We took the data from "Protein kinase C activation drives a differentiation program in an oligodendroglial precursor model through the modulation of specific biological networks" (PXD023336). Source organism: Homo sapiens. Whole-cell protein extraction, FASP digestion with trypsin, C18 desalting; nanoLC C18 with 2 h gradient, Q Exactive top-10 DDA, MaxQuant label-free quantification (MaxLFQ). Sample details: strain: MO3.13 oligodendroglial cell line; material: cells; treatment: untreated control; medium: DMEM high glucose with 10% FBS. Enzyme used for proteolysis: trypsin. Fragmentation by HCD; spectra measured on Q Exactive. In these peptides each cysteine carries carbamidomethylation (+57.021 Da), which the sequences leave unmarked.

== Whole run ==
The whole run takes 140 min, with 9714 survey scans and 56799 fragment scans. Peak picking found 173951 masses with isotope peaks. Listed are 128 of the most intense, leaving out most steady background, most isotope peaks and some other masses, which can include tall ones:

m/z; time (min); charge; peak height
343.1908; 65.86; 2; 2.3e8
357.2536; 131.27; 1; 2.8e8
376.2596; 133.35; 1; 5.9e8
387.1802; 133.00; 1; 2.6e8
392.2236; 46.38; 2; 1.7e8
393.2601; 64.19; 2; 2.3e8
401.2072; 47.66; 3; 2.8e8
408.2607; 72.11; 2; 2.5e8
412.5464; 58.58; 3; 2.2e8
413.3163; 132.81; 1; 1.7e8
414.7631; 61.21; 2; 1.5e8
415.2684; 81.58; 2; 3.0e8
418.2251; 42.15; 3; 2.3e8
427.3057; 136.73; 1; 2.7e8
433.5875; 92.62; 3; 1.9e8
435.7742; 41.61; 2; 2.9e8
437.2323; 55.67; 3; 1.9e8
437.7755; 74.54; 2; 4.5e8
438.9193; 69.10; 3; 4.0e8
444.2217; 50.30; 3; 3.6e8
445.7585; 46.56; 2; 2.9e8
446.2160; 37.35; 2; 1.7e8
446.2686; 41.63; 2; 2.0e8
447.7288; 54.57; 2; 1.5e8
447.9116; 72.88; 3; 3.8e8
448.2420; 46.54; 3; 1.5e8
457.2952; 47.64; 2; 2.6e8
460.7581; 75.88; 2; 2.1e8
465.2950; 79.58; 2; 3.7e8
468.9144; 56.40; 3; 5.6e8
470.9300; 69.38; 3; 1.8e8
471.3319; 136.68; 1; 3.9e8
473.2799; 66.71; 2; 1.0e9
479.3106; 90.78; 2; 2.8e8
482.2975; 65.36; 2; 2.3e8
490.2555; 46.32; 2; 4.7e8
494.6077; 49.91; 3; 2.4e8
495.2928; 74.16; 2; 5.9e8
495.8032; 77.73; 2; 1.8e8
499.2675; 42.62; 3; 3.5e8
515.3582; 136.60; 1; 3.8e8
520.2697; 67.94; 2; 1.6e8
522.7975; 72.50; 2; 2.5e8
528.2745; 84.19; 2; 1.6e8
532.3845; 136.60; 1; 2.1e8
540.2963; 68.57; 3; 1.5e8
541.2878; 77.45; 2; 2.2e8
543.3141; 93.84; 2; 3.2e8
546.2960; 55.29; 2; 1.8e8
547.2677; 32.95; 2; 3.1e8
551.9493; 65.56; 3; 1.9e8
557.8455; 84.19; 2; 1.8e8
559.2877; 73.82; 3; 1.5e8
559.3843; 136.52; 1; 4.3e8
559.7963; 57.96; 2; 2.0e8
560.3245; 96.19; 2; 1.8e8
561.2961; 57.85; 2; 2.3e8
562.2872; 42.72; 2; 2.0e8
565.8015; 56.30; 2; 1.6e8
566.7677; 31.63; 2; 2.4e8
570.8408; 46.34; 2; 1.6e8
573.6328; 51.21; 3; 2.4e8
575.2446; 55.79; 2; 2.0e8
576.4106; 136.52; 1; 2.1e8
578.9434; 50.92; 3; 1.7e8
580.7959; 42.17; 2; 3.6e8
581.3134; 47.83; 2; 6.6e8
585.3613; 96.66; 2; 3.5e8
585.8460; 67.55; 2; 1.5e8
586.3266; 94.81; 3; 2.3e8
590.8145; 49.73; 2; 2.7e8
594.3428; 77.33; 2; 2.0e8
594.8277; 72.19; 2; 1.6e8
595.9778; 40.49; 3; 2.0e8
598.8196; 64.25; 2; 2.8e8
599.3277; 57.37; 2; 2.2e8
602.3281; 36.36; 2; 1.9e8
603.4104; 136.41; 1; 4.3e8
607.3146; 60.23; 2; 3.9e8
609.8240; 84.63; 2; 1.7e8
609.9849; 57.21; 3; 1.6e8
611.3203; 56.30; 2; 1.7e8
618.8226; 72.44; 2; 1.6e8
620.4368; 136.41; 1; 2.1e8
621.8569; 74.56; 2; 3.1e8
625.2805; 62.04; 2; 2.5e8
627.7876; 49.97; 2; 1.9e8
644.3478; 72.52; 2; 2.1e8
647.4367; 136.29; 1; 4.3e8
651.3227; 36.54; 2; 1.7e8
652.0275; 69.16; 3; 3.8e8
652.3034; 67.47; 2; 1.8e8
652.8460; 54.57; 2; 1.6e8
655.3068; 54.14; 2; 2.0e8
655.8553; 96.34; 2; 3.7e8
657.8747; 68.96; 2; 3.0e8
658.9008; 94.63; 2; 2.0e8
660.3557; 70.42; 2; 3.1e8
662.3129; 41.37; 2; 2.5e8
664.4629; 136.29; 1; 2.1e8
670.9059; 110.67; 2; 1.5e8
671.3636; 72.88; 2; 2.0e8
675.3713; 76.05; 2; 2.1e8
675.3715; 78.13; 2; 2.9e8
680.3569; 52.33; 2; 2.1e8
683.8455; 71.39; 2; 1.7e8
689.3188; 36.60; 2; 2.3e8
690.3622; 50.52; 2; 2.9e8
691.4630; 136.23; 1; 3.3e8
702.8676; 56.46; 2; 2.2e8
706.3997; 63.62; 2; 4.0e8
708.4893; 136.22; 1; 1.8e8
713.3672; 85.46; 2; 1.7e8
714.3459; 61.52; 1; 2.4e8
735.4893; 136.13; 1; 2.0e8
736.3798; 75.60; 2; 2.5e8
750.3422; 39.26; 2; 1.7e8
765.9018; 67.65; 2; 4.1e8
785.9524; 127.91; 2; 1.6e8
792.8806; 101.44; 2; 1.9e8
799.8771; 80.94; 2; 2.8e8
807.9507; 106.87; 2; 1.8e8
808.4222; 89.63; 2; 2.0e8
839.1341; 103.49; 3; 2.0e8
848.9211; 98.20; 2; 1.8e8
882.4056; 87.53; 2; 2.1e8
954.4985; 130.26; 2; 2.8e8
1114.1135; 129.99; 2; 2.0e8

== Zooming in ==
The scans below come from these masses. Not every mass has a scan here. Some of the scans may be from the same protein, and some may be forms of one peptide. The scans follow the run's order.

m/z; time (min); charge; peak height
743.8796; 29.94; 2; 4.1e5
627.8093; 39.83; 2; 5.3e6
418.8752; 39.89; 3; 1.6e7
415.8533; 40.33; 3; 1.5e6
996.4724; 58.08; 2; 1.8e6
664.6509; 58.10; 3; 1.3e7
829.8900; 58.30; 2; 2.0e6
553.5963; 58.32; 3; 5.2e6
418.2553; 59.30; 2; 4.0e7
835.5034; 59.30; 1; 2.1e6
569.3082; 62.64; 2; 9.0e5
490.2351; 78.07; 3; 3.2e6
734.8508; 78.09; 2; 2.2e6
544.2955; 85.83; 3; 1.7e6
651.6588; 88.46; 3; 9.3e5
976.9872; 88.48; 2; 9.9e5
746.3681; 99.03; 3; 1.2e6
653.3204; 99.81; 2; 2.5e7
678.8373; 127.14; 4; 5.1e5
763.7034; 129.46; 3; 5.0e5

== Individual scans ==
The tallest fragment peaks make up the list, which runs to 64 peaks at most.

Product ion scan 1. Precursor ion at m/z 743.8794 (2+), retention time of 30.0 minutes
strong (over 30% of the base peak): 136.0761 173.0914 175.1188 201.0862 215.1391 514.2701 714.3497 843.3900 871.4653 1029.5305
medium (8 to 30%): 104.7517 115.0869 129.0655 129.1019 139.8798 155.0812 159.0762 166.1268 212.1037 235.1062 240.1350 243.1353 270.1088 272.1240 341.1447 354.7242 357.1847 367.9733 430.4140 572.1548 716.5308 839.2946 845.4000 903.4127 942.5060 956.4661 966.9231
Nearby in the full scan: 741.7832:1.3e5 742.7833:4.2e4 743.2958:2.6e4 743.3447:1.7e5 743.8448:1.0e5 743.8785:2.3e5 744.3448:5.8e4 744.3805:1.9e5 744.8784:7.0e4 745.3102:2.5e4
Proposed peptide: AEASVSAPQ(+0.98)ATVQAR
Reliability: 0.60
Also possible: AEASVSAPQATVQ(+0.98)AR 0.25
The doubt is over which residue is modified.
From: Paraneoplastic antigen-like protein 5 (PNMA5, Q96PV4)
Ions assigned for the leading candidate: 175.1188 is y1, 871.4653 is y8, 942.5060 is y9, 1029.5305 is y10, 201.0862 is b2, 272.1240 is b3, 357.1847 is y3-17, 341.1447 is b4-18, 173.0914 is a2

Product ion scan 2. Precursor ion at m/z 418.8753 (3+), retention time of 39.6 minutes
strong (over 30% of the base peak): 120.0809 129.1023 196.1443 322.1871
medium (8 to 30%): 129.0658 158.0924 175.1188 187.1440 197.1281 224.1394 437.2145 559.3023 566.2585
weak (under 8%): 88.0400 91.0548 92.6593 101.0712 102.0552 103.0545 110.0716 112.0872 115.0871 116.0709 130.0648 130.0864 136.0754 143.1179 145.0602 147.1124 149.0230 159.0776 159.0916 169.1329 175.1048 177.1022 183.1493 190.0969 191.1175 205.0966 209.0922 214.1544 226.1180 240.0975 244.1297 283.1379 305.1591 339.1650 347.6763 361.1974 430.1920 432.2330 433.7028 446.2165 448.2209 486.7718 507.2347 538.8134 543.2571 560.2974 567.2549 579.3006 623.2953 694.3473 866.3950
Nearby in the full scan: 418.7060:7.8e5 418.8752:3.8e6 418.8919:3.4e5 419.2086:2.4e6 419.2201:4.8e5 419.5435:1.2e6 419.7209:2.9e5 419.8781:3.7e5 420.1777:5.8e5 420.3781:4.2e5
Proposed peptide: QIFGDKEDFR
Reliability: 0.99
From: Paraneoplastic antigen-like protein 5 (PNMA5, Q96PV4)
Ions assigned: 175.1188 is y1, 322.1871 is y2, 437.2145 is y3, 566.2585 is y4, 694.3473 is y5, 347.6763 is y5^2+, 866.3950 is y7, 433.7028 is y7^2+, 507.2347 is y8^2+, 158.0924 is y1-17, 305.1591 is y2-17, 339.1650 is y5-17^2+, 224.1394 is b2-18, 543.2571 is b5-18, 101.0712 is a1, 214.1544 is a2, 177.1022 is internal FG-28, 205.0966 is internal FG, 244.1297 is internal DK, 430.1920 is internal GDKE, 448.2209 is internal FGDK, 88.0400 is imm D, 102.0552 is imm E, 112.0872 is imm R-17, 120.0809 is imm F

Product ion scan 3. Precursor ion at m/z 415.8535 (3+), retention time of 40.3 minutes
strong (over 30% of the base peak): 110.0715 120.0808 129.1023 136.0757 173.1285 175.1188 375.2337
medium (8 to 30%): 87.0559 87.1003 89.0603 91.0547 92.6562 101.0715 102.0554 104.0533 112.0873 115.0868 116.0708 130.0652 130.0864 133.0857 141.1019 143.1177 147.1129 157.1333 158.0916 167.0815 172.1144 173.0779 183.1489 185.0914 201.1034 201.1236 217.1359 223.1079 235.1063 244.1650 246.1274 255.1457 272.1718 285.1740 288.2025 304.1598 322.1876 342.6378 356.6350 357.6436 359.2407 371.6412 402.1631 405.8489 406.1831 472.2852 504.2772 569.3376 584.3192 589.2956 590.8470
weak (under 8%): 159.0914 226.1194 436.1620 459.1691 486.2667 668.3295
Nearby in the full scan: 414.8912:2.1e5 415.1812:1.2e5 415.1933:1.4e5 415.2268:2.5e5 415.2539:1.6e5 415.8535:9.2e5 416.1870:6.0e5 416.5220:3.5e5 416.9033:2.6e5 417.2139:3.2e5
Proposed peptide: SLKDMEESIR + a calcium ion in place of two protons (+37.947 Da) (site open)
Reliability: 0.90
From: Glucosidase 2 subunit beta (PRKCSH, P14314)
Ions assigned: 175.1188 is y1, 288.2025 is y2, 375.2337 is y3, 504.2772 is y4, 459.1691 is y7^2+, 201.1236 is b2, 371.6412 is b6^2+, 436.1620 is b7^2+, 158.0916 is y1-17, 486.2667 is y4-18, 173.1285 is a2, 102.0554 is imm E, 104.0533 is imm M, 112.0873 is imm R-17

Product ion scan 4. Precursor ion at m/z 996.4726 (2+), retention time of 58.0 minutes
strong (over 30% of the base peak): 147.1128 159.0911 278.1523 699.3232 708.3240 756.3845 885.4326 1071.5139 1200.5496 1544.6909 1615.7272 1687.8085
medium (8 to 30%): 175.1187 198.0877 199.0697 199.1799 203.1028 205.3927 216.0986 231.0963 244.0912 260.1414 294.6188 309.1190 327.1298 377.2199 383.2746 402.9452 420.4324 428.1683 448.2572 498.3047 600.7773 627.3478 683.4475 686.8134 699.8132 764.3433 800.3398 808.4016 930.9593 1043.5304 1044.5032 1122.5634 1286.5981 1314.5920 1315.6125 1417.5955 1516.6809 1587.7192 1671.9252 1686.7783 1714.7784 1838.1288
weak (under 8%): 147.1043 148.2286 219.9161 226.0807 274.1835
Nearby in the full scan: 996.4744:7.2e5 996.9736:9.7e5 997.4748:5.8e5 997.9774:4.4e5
Proposed peptide: LIRDEEEWENTEAVMK
Reliability: 0.99
From: Paraneoplastic antigen-like protein 5 (PNMA5, Q96PV4)
Ions assigned: 147.1128 is y1, 278.1523 is y2, 377.2199 is y3, 448.2572 is y4, 383.2746 is b3, 498.3047 is b4, 627.3478 is b5, 756.3845 is b6, 885.4326 is b7, 1071.5139 is b8, 1200.5496 is b9, 600.7773 is b9^2+, 1314.5920 is b10, 708.3240 is b11^2+, 1544.6909 is b12, 1615.7272 is b13, 1714.7784 is b14, 260.1414 is y2-18, 699.3232 is b11-18^2+, 699.8132 is b11-17^2+, 764.3433 is b12-17^2+, 199.1799 is a2, 1286.5981 is a10, 1516.6809 is a12, 1587.7192 is a13, 198.0877 is internal NT-18, 203.1028 is internal TE-28, 216.0986 is internal NT, 226.0807 is internal EN-18, 231.0963 is internal TE, 244.0912 is internal EN, 159.0911 is imm W

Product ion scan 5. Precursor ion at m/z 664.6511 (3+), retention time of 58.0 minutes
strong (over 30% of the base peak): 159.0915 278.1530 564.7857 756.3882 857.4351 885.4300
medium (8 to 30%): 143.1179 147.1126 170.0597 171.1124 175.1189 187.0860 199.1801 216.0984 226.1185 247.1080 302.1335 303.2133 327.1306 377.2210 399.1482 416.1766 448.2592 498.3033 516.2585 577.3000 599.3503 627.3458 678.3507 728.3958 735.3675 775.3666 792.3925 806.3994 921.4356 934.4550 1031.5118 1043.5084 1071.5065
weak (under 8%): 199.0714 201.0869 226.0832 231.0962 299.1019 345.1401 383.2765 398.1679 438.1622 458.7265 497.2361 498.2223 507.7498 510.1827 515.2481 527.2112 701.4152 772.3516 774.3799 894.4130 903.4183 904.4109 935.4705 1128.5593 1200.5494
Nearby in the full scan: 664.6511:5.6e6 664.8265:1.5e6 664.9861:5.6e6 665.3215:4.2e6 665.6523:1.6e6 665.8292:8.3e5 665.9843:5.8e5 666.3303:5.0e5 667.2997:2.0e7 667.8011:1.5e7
Same neutral mass as scan 4, at another charge and at about the same time. Recurring here: scan 4's b6, b7, b8, b9, y1, y2, y3 and y4.
Proposed peptide: LIRDEEEWENTEAVMK
Reliability: 0.99
From: Paraneoplastic antigen-like protein 5 (PNMA5, Q96PV4)
Ions assigned: 147.1126 is y1, 278.1530 is y2, 377.2210 is y3, 448.2592 is y4, 577.3000 is y5, 678.3507 is y6, 792.3925 is y7, 921.4356 is y8, 383.2765 is b3, 498.3033 is b4, 627.3458 is b5, 756.3882 is b6, 885.4300 is b7, 1071.5065 is b8, 1200.5494 is b9, 774.3799 is y7-18, 775.3666 is y7-17, 903.4183 is y8-18, 904.4109 is y8-17, 199.1801 is a2, 599.3503 is a5, 728.3958 is a6, 857.4351 is a7, 1043.5084 is a8, 143.1179 is internal AV-28, 171.1124 is internal AV, 216.0984 is internal NT, 231.0962 is internal TE, 302.1335 is internal TEA, 327.1306 is internal ENT-18, 345.1401 is internal ENT, 416.1766 is internal NTEA, 159.0915 is imm W
Probable co-eluting peptide: AEPPQAMNALMR, 2+, precursor 664.83. Ions: 175.1189 is y1, 201.0869 is b2, 735.3675 is y6, 806.3994 is y7, 934.4550 is y8, 1031.5118 is y9, 1128.5593 is y10

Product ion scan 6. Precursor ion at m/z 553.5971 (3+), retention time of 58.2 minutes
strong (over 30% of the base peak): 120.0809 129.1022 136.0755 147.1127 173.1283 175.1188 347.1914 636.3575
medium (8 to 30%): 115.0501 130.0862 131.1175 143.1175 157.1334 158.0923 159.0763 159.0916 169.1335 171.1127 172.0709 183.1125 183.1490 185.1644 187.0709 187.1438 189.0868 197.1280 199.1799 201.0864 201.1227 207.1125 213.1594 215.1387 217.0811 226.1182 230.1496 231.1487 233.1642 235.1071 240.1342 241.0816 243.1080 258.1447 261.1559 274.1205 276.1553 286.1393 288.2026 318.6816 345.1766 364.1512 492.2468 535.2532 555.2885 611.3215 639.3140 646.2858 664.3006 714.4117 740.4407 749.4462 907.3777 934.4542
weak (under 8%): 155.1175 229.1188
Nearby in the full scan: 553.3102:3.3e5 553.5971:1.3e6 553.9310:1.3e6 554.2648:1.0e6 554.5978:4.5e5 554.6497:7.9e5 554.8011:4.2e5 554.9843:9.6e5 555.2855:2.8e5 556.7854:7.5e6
Proposed peptide: KTDFFIGGEEGMAEK
Reliability: 0.99
From: Nuclear migration protein nudC (NUDC, Q9Y266)
Ions assigned: 147.1127 is y1, 276.1553 is y2, 347.1914 is y3, 535.2532 is y5, 664.3006 is y6, 907.3777 is y9, 230.1496 is b2, 345.1766 is b3, 492.2468 is b4, 639.3140 is b5, 129.1022 is y1-18, 130.0862 is y1-17, 258.1447 is y2-18, 646.2858 is y6-18, 611.3215 is a5, 364.1512 is internal TDF, 120.0809 is imm F

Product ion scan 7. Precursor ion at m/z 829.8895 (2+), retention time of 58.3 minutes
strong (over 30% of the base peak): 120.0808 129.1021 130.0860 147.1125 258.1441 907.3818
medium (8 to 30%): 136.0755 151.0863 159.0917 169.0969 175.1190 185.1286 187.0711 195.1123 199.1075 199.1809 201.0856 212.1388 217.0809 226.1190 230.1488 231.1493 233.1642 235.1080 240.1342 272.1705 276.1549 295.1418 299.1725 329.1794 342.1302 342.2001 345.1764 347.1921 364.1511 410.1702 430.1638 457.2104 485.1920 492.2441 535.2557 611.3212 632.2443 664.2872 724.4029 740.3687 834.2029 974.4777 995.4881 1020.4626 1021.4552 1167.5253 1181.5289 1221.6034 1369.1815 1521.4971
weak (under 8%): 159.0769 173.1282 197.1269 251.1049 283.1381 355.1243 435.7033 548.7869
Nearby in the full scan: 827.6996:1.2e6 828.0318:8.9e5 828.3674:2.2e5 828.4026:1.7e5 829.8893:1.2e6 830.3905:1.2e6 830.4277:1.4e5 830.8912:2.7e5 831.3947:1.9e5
The same neutral mass as scan 6, at another charge and at about the same time. Recurring here: scan 6's b3, b4, y1, y2, y3, y5, y6 and y9.
Proposed peptide: KTDFFIGGEEGMAEK
Reliability: 0.99
From: Nuclear migration protein nudC (NUDC, Q9Y266)
Ions assigned: 147.1125 is y1, 276.1549 is y2, 347.1921 is y3, 535.2557 is y5, 664.2872 is y6, 907.3818 is y9, 1020.4626 is y10, 1167.5253 is y11, 230.1488 is b2, 345.1764 is b3, 492.2441 is b4, 995.4881 is b9, 129.1021 is y1-18, 130.0860 is y1-17, 258.1441 is y2-18, 329.1794 is y3-18, 212.1388 is b2-18, 364.1511 is internal TDF, 410.1702 is internal DFF, 120.0808 is imm F

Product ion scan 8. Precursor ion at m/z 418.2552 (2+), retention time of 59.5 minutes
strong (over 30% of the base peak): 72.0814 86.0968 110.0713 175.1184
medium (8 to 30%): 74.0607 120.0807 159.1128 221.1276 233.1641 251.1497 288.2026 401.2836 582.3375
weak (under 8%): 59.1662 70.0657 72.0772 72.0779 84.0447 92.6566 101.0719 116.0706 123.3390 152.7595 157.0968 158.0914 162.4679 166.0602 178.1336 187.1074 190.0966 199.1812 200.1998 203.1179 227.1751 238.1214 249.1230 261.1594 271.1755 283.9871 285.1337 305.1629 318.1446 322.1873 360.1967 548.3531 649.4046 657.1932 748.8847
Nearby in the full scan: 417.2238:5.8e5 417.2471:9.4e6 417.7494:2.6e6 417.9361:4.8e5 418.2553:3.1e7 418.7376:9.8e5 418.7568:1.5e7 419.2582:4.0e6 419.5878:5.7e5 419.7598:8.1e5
Proposed peptide: VSTFLLR
Reliability: 0.99
From: Paraneoplastic antigen-like protein 5 (PNMA5, Q96PV4)
Ions assigned: 175.1184 is y1, 288.2026 is y2, 401.2836 is y3, 548.3531 is y4, 649.4046 is y5, 187.1074 is b2, 158.0914 is y1-17, 271.1755 is y2-17, 159.1128 is a2, 199.1812 is internal LL-28, 221.1276 is internal TF-28, 227.1751 is internal LL, 233.1641 is internal FL-28, 249.1230 is internal TF, 261.1594 is internal FL, 72.0814 is imm V, 74.0607 is imm T, 86.0968 is imm L/I, 120.0807 is imm F

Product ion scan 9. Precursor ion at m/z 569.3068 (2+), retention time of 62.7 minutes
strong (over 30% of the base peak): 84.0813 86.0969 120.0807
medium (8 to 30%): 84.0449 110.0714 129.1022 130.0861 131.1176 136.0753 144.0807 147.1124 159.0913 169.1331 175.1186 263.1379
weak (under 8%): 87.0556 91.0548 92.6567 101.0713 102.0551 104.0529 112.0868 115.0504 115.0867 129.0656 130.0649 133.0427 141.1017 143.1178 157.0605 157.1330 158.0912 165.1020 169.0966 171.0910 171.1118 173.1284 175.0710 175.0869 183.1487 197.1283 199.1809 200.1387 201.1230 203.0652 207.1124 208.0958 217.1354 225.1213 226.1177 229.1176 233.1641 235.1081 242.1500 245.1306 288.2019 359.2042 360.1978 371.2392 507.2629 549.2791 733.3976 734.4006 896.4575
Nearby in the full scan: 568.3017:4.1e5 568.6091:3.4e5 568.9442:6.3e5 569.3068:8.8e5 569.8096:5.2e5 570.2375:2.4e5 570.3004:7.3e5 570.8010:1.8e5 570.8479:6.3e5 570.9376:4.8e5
Proposed peptide: LQYALTCLR
Reliability: 0.98
From: Kinase suppressor of Ras 1 (KSR1, Q8IVT5)
Ions assigned: 175.1186 is y1, 288.2019 is y2, 549.2791 is y4, 733.3976 is y6, 896.4575 is y7, 242.1500 is b2, 158.0912 is y1-17, 225.1213 is b2-17, 84.0449 is imm Q-17, 86.0969 is imm L/I, 101.0713 is imm Q, 112.0868 is imm R-17, 133.0427 is imm C(cam), 136.0753 is imm Y

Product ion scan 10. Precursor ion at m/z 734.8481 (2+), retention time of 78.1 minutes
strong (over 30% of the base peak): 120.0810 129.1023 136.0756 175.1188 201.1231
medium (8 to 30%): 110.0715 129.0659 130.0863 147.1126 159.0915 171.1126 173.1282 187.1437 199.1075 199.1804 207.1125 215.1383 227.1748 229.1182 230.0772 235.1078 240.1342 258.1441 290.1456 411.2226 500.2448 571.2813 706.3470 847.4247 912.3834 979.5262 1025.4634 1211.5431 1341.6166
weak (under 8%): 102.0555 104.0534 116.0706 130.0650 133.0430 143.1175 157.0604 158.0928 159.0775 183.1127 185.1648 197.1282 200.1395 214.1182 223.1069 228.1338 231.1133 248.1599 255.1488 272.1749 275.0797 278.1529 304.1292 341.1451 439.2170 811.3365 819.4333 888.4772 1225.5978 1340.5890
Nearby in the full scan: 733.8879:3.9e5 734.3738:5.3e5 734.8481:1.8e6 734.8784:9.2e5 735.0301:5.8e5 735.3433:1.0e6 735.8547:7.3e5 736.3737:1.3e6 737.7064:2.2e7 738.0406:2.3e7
Proposed peptide: KEWLTNFMEDR
Reliability: 0.99
From: DNA topoisomerase 2-alpha (TOP2A, P11388) (or a close relative)
Ions assigned: 175.1188 is y1, 290.1456 is y2, 811.3365 is y6, 912.3834 is y7, 1025.4634 is y8, 1211.5431 is y9, 1340.5890 is y10, 258.1441 is b2, 158.0928 is y1-17, 240.1342 is b2-18, 102.0555 is imm E, 104.0534 is imm M, 120.0810 is imm F, 159.0915 is imm W

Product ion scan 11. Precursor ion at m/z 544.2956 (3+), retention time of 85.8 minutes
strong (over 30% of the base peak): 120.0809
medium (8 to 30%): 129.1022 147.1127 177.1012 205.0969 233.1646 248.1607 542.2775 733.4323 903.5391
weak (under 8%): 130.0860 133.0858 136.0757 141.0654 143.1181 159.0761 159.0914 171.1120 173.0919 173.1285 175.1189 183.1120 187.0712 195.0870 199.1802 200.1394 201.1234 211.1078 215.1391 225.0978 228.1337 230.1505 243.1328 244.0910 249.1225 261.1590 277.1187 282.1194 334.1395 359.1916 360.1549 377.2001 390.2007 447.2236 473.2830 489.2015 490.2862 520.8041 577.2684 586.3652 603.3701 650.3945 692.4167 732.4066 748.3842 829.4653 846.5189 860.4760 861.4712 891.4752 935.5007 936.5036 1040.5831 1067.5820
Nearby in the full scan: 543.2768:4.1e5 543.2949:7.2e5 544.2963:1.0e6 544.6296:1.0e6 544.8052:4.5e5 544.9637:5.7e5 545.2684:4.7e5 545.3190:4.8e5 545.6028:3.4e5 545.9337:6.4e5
Proposed peptide: LFNESHGIFLGLQR
Reliability: 0.99
From: Nuclear pore complex protein Nup85 (NUP85, Q9BW27)
Ions assigned: 175.1189 is y1, 473.2830 is y4, 586.3652 is y5, 733.4323 is y6, 846.5189 is y7, 903.5391 is y8, 1040.5831 is y9, 520.8041 is y9^2+, 261.1590 is b2, 233.1646 is a2, 282.1194 is internal SHG, 120.0809 is imm F

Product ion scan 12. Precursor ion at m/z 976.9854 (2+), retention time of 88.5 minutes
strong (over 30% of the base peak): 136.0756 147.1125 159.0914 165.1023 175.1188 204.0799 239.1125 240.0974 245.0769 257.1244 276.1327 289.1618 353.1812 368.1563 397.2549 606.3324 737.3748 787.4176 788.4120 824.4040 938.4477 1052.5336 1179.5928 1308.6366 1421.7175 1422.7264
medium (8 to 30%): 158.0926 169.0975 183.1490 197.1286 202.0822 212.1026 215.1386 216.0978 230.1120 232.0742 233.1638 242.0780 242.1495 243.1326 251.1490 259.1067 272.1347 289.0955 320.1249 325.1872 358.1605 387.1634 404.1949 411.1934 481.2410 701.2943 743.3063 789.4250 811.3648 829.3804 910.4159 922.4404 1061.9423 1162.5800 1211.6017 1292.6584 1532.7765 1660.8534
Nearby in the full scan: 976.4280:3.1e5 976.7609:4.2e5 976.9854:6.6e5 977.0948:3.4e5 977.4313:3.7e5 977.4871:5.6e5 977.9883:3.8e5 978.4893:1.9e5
Proposed peptide: FQQQLEQLNSMGFINR
Reliability: 0.98
From: Ubiquilin-4 (UBQLN4, Q9NRR5)
Ions assigned: 175.1188 is y1, 289.1618 is y2, 606.3324 is y5, 737.3748 is y6, 824.4040 is y7, 938.4477 is y8, 1179.5928 is y10, 1308.6366 is y11, 1421.7175 is y12, 276.1327 is b2, 404.1949 is b3, 158.0926 is y1-17, 272.1347 is y2-17, 259.1067 is b2-17, 387.1634 is b3-17, 1422.7264 is y12 13C

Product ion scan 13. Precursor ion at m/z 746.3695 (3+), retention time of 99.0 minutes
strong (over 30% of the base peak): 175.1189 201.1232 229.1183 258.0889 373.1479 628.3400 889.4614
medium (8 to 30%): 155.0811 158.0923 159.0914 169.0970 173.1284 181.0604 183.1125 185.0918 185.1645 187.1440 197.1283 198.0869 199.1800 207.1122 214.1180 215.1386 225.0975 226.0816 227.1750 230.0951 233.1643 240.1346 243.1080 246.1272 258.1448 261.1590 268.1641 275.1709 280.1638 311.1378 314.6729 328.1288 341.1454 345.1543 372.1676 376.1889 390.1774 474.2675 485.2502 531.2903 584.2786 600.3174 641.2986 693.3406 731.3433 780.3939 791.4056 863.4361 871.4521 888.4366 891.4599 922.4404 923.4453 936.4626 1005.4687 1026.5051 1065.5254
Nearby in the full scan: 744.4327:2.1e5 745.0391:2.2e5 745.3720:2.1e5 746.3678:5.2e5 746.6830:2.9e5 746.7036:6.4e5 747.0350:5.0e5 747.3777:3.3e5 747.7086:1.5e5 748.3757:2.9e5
Proposed peptide: QNFLLFDMTTHPVTNTTEK
Reliability: 0.90
From: Golgi phosphoprotein 3-like (GOLPH3L, Q9H4A5)
Ions assigned: 693.3406 is y6, 889.4614 is y8, 243.1080 is b2, 390.1774 is b3, 258.1448 is y2-18, 871.4521 is y8-18, 225.0975 is b2-18, 226.0816 is b2-17, 372.1676 is b3-18, 373.1479 is b3-17, 485.2502 is b4-18, 922.4404 is b16-17^2+, 376.1889 is internal LFD

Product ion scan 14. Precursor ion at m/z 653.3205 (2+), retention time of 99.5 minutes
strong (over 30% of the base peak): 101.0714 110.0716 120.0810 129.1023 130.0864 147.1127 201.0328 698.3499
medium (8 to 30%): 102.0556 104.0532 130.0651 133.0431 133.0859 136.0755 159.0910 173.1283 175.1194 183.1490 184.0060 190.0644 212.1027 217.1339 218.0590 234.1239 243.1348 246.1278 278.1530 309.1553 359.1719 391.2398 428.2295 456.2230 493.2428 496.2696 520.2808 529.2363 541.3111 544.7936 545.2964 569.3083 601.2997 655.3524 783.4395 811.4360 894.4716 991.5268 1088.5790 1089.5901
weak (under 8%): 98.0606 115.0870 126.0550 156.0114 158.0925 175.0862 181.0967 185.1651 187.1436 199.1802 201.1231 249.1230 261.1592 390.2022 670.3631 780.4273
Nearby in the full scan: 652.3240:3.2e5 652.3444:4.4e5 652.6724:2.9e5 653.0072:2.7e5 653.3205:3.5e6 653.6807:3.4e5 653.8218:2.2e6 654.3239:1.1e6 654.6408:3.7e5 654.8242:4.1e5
Proposed peptide: GCPPNFLELMK
Reliability: 0.99
From: Paraneoplastic antigen-like protein 5 (PNMA5, Q96PV4)
Ions assigned: 147.1127 is y1, 278.1530 is y2, 391.2398 is y3, 520.2808 is y4, 780.4273 is y6, 894.4716 is y7, 991.5268 is y8, 496.2696 is y8^2+, 1088.5790 is y9, 544.7936 is y9^2+, 218.0590 is b2, 129.1023 is y1-18, 130.0864 is y1-17, 190.0644 is a2, 309.1553 is internal PPN, 359.1719 is internal PNF, 390.2022 is internal FLE, 456.2230 is internal PPNF, 569.3083 is internal PPNFL, 601.2997 is internal PNFLE, 698.3499 is internal PPNFLE, 102.0556 is imm E, 104.0532 is imm M, 120.0810 is imm F, 133.0431 is imm C(cam), 545.2964 is y9^2+ 13C, 1089.5901 is y9 13C

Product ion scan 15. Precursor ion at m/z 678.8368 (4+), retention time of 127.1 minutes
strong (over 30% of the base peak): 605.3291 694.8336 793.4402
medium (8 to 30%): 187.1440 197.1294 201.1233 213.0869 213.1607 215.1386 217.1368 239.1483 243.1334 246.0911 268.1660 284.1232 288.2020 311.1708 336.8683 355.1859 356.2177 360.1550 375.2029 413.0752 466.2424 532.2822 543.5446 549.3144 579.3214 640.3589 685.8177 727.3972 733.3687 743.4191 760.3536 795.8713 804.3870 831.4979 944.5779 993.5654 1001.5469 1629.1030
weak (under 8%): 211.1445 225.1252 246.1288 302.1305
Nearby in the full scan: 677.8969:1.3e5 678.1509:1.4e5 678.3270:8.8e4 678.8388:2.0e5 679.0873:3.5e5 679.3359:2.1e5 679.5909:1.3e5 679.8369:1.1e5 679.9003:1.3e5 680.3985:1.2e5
Proposed peptide: VGATHIVTGHNADDMAETVLMNFLR
Reliability: 0.90
From: Cytoplasmic tRNA 2-thiolation protein 1 (CTU1, Q7Z7A3)
Ions assigned: 288.2020 is y2, 549.3144 is y4, 793.4402 is y6, 993.5654 is y8, 466.2424 is b5, 579.3214 is b6, 694.8336 is b14^2+, 760.3536 is b15^2+, 795.8713 is b16^2+, 804.3870 is y14-18^2+, 311.1708 is b4-18, 201.1233 is internal VT, 213.1607 is internal IV, 246.0911 is internal MN, 375.2029 is internal NFL

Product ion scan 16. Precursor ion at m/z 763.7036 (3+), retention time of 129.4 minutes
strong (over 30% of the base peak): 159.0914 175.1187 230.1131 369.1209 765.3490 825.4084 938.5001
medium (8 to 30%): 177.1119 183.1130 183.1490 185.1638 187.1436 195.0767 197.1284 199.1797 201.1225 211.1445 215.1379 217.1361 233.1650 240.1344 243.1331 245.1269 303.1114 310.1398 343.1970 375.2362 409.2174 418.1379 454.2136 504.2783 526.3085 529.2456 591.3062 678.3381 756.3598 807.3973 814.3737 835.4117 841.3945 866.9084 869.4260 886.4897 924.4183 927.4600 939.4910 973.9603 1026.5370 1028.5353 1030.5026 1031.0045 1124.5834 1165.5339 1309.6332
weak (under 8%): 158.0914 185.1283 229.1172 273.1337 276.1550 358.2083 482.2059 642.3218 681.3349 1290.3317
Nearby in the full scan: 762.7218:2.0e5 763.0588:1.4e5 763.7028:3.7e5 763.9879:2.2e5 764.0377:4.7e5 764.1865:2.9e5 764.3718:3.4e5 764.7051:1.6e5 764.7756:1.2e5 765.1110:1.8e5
Proposed peptide: TQIVDCAAVANWIFSSELSR plus a sodium ion in place of a proton (+21.982 Da), site not determined
Reliability: 0.90
From: Nuclear cap-binding protein subunit 1 (NCBP1, Q09161)
Ions assigned: 175.1187 is y1, 375.2362 is y3, 504.2783 is y4, 591.3062 is y5, 678.3381 is y6, 825.4084 is y7, 938.5001 is y8, 1124.5834 is y9, 1309.6332 is y11, 924.4183 is y16^2+, 973.9603 is y17^2+, 1030.5026 is y18^2+, 230.1131 is b2, 343.1970 is b3, 1165.5339 is b11, 158.0914 is y1-17, 245.1269 is y2-17, 358.2083 is y3-17, 807.3973 is y7-18, 183.1130 is internal LS-18, 201.1225 is internal LS, 215.1379 is internal EL-28, 243.1331 is internal EL, 303.1114 is internal CAA, 159.0914 is imm W, 1031.0045 is y18^2+ 13C

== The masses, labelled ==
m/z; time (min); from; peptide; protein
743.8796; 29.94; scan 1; AEASVSAPQ(+0.98)ATVQAR (site uncertain); PNMA5
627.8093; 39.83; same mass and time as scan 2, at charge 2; QIFGDKEDFR; PNMA5
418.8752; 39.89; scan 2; QIFGDKEDFR; PNMA5
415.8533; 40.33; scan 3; SLKDMEESIR with a calcium ion in place of two protons (+37.947 Da); the site is not settled; PRKCSH
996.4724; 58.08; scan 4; LIRDEEEWENTEAVMK; PNMA5
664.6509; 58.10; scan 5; LIRDEEEWENTEAVMK; PNMA5
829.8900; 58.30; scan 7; KTDFFIGGEEGMAEK; NUDC
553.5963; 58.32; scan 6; KTDFFIGGEEGMAEK; NUDC
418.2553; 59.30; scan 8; VSTFLLR; PNMA5
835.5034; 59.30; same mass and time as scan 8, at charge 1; VSTFLLR; PNMA5
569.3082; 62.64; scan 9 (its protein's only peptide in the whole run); LQYALTCLR; KSR1 (rests on one peptide)
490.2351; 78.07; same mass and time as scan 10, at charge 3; KEWLTNFMEDR; TOP2A (or a close relative)
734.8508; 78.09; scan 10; KEWLTNFMEDR; TOP2A (or a close relative)
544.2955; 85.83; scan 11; LFNESHGIFLGLQR; NUP85
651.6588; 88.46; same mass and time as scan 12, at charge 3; FQQQLEQLNSMGFINR; UBQLN4
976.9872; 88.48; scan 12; FQQQLEQLNSMGFINR; UBQLN4
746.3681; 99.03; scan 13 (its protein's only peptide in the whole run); QNFLLFDMTTHPVTNTTEK; GOLPH3L (rests on one peptide)
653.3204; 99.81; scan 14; GCPPNFLELMK; PNMA5
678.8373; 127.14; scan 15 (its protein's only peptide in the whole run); VGATHIVTGHNADDMAETVLMNFLR; CTU1 (rests on one peptide)
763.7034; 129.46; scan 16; TQIVDCAAVANWIFSSELSR with a sodium ion in place of a proton (+21.982 Da); the site is not settled; NCBP1

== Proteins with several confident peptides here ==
- Scans 1, 2, 4, 5, 8 and 14: 5 peptides of Paraneoplastic antigen-like protein 5 (PNMA5, Q96PV4). These scans cover residues 233-242, 259-265, 313-339 and 358-372 of its 448 residues.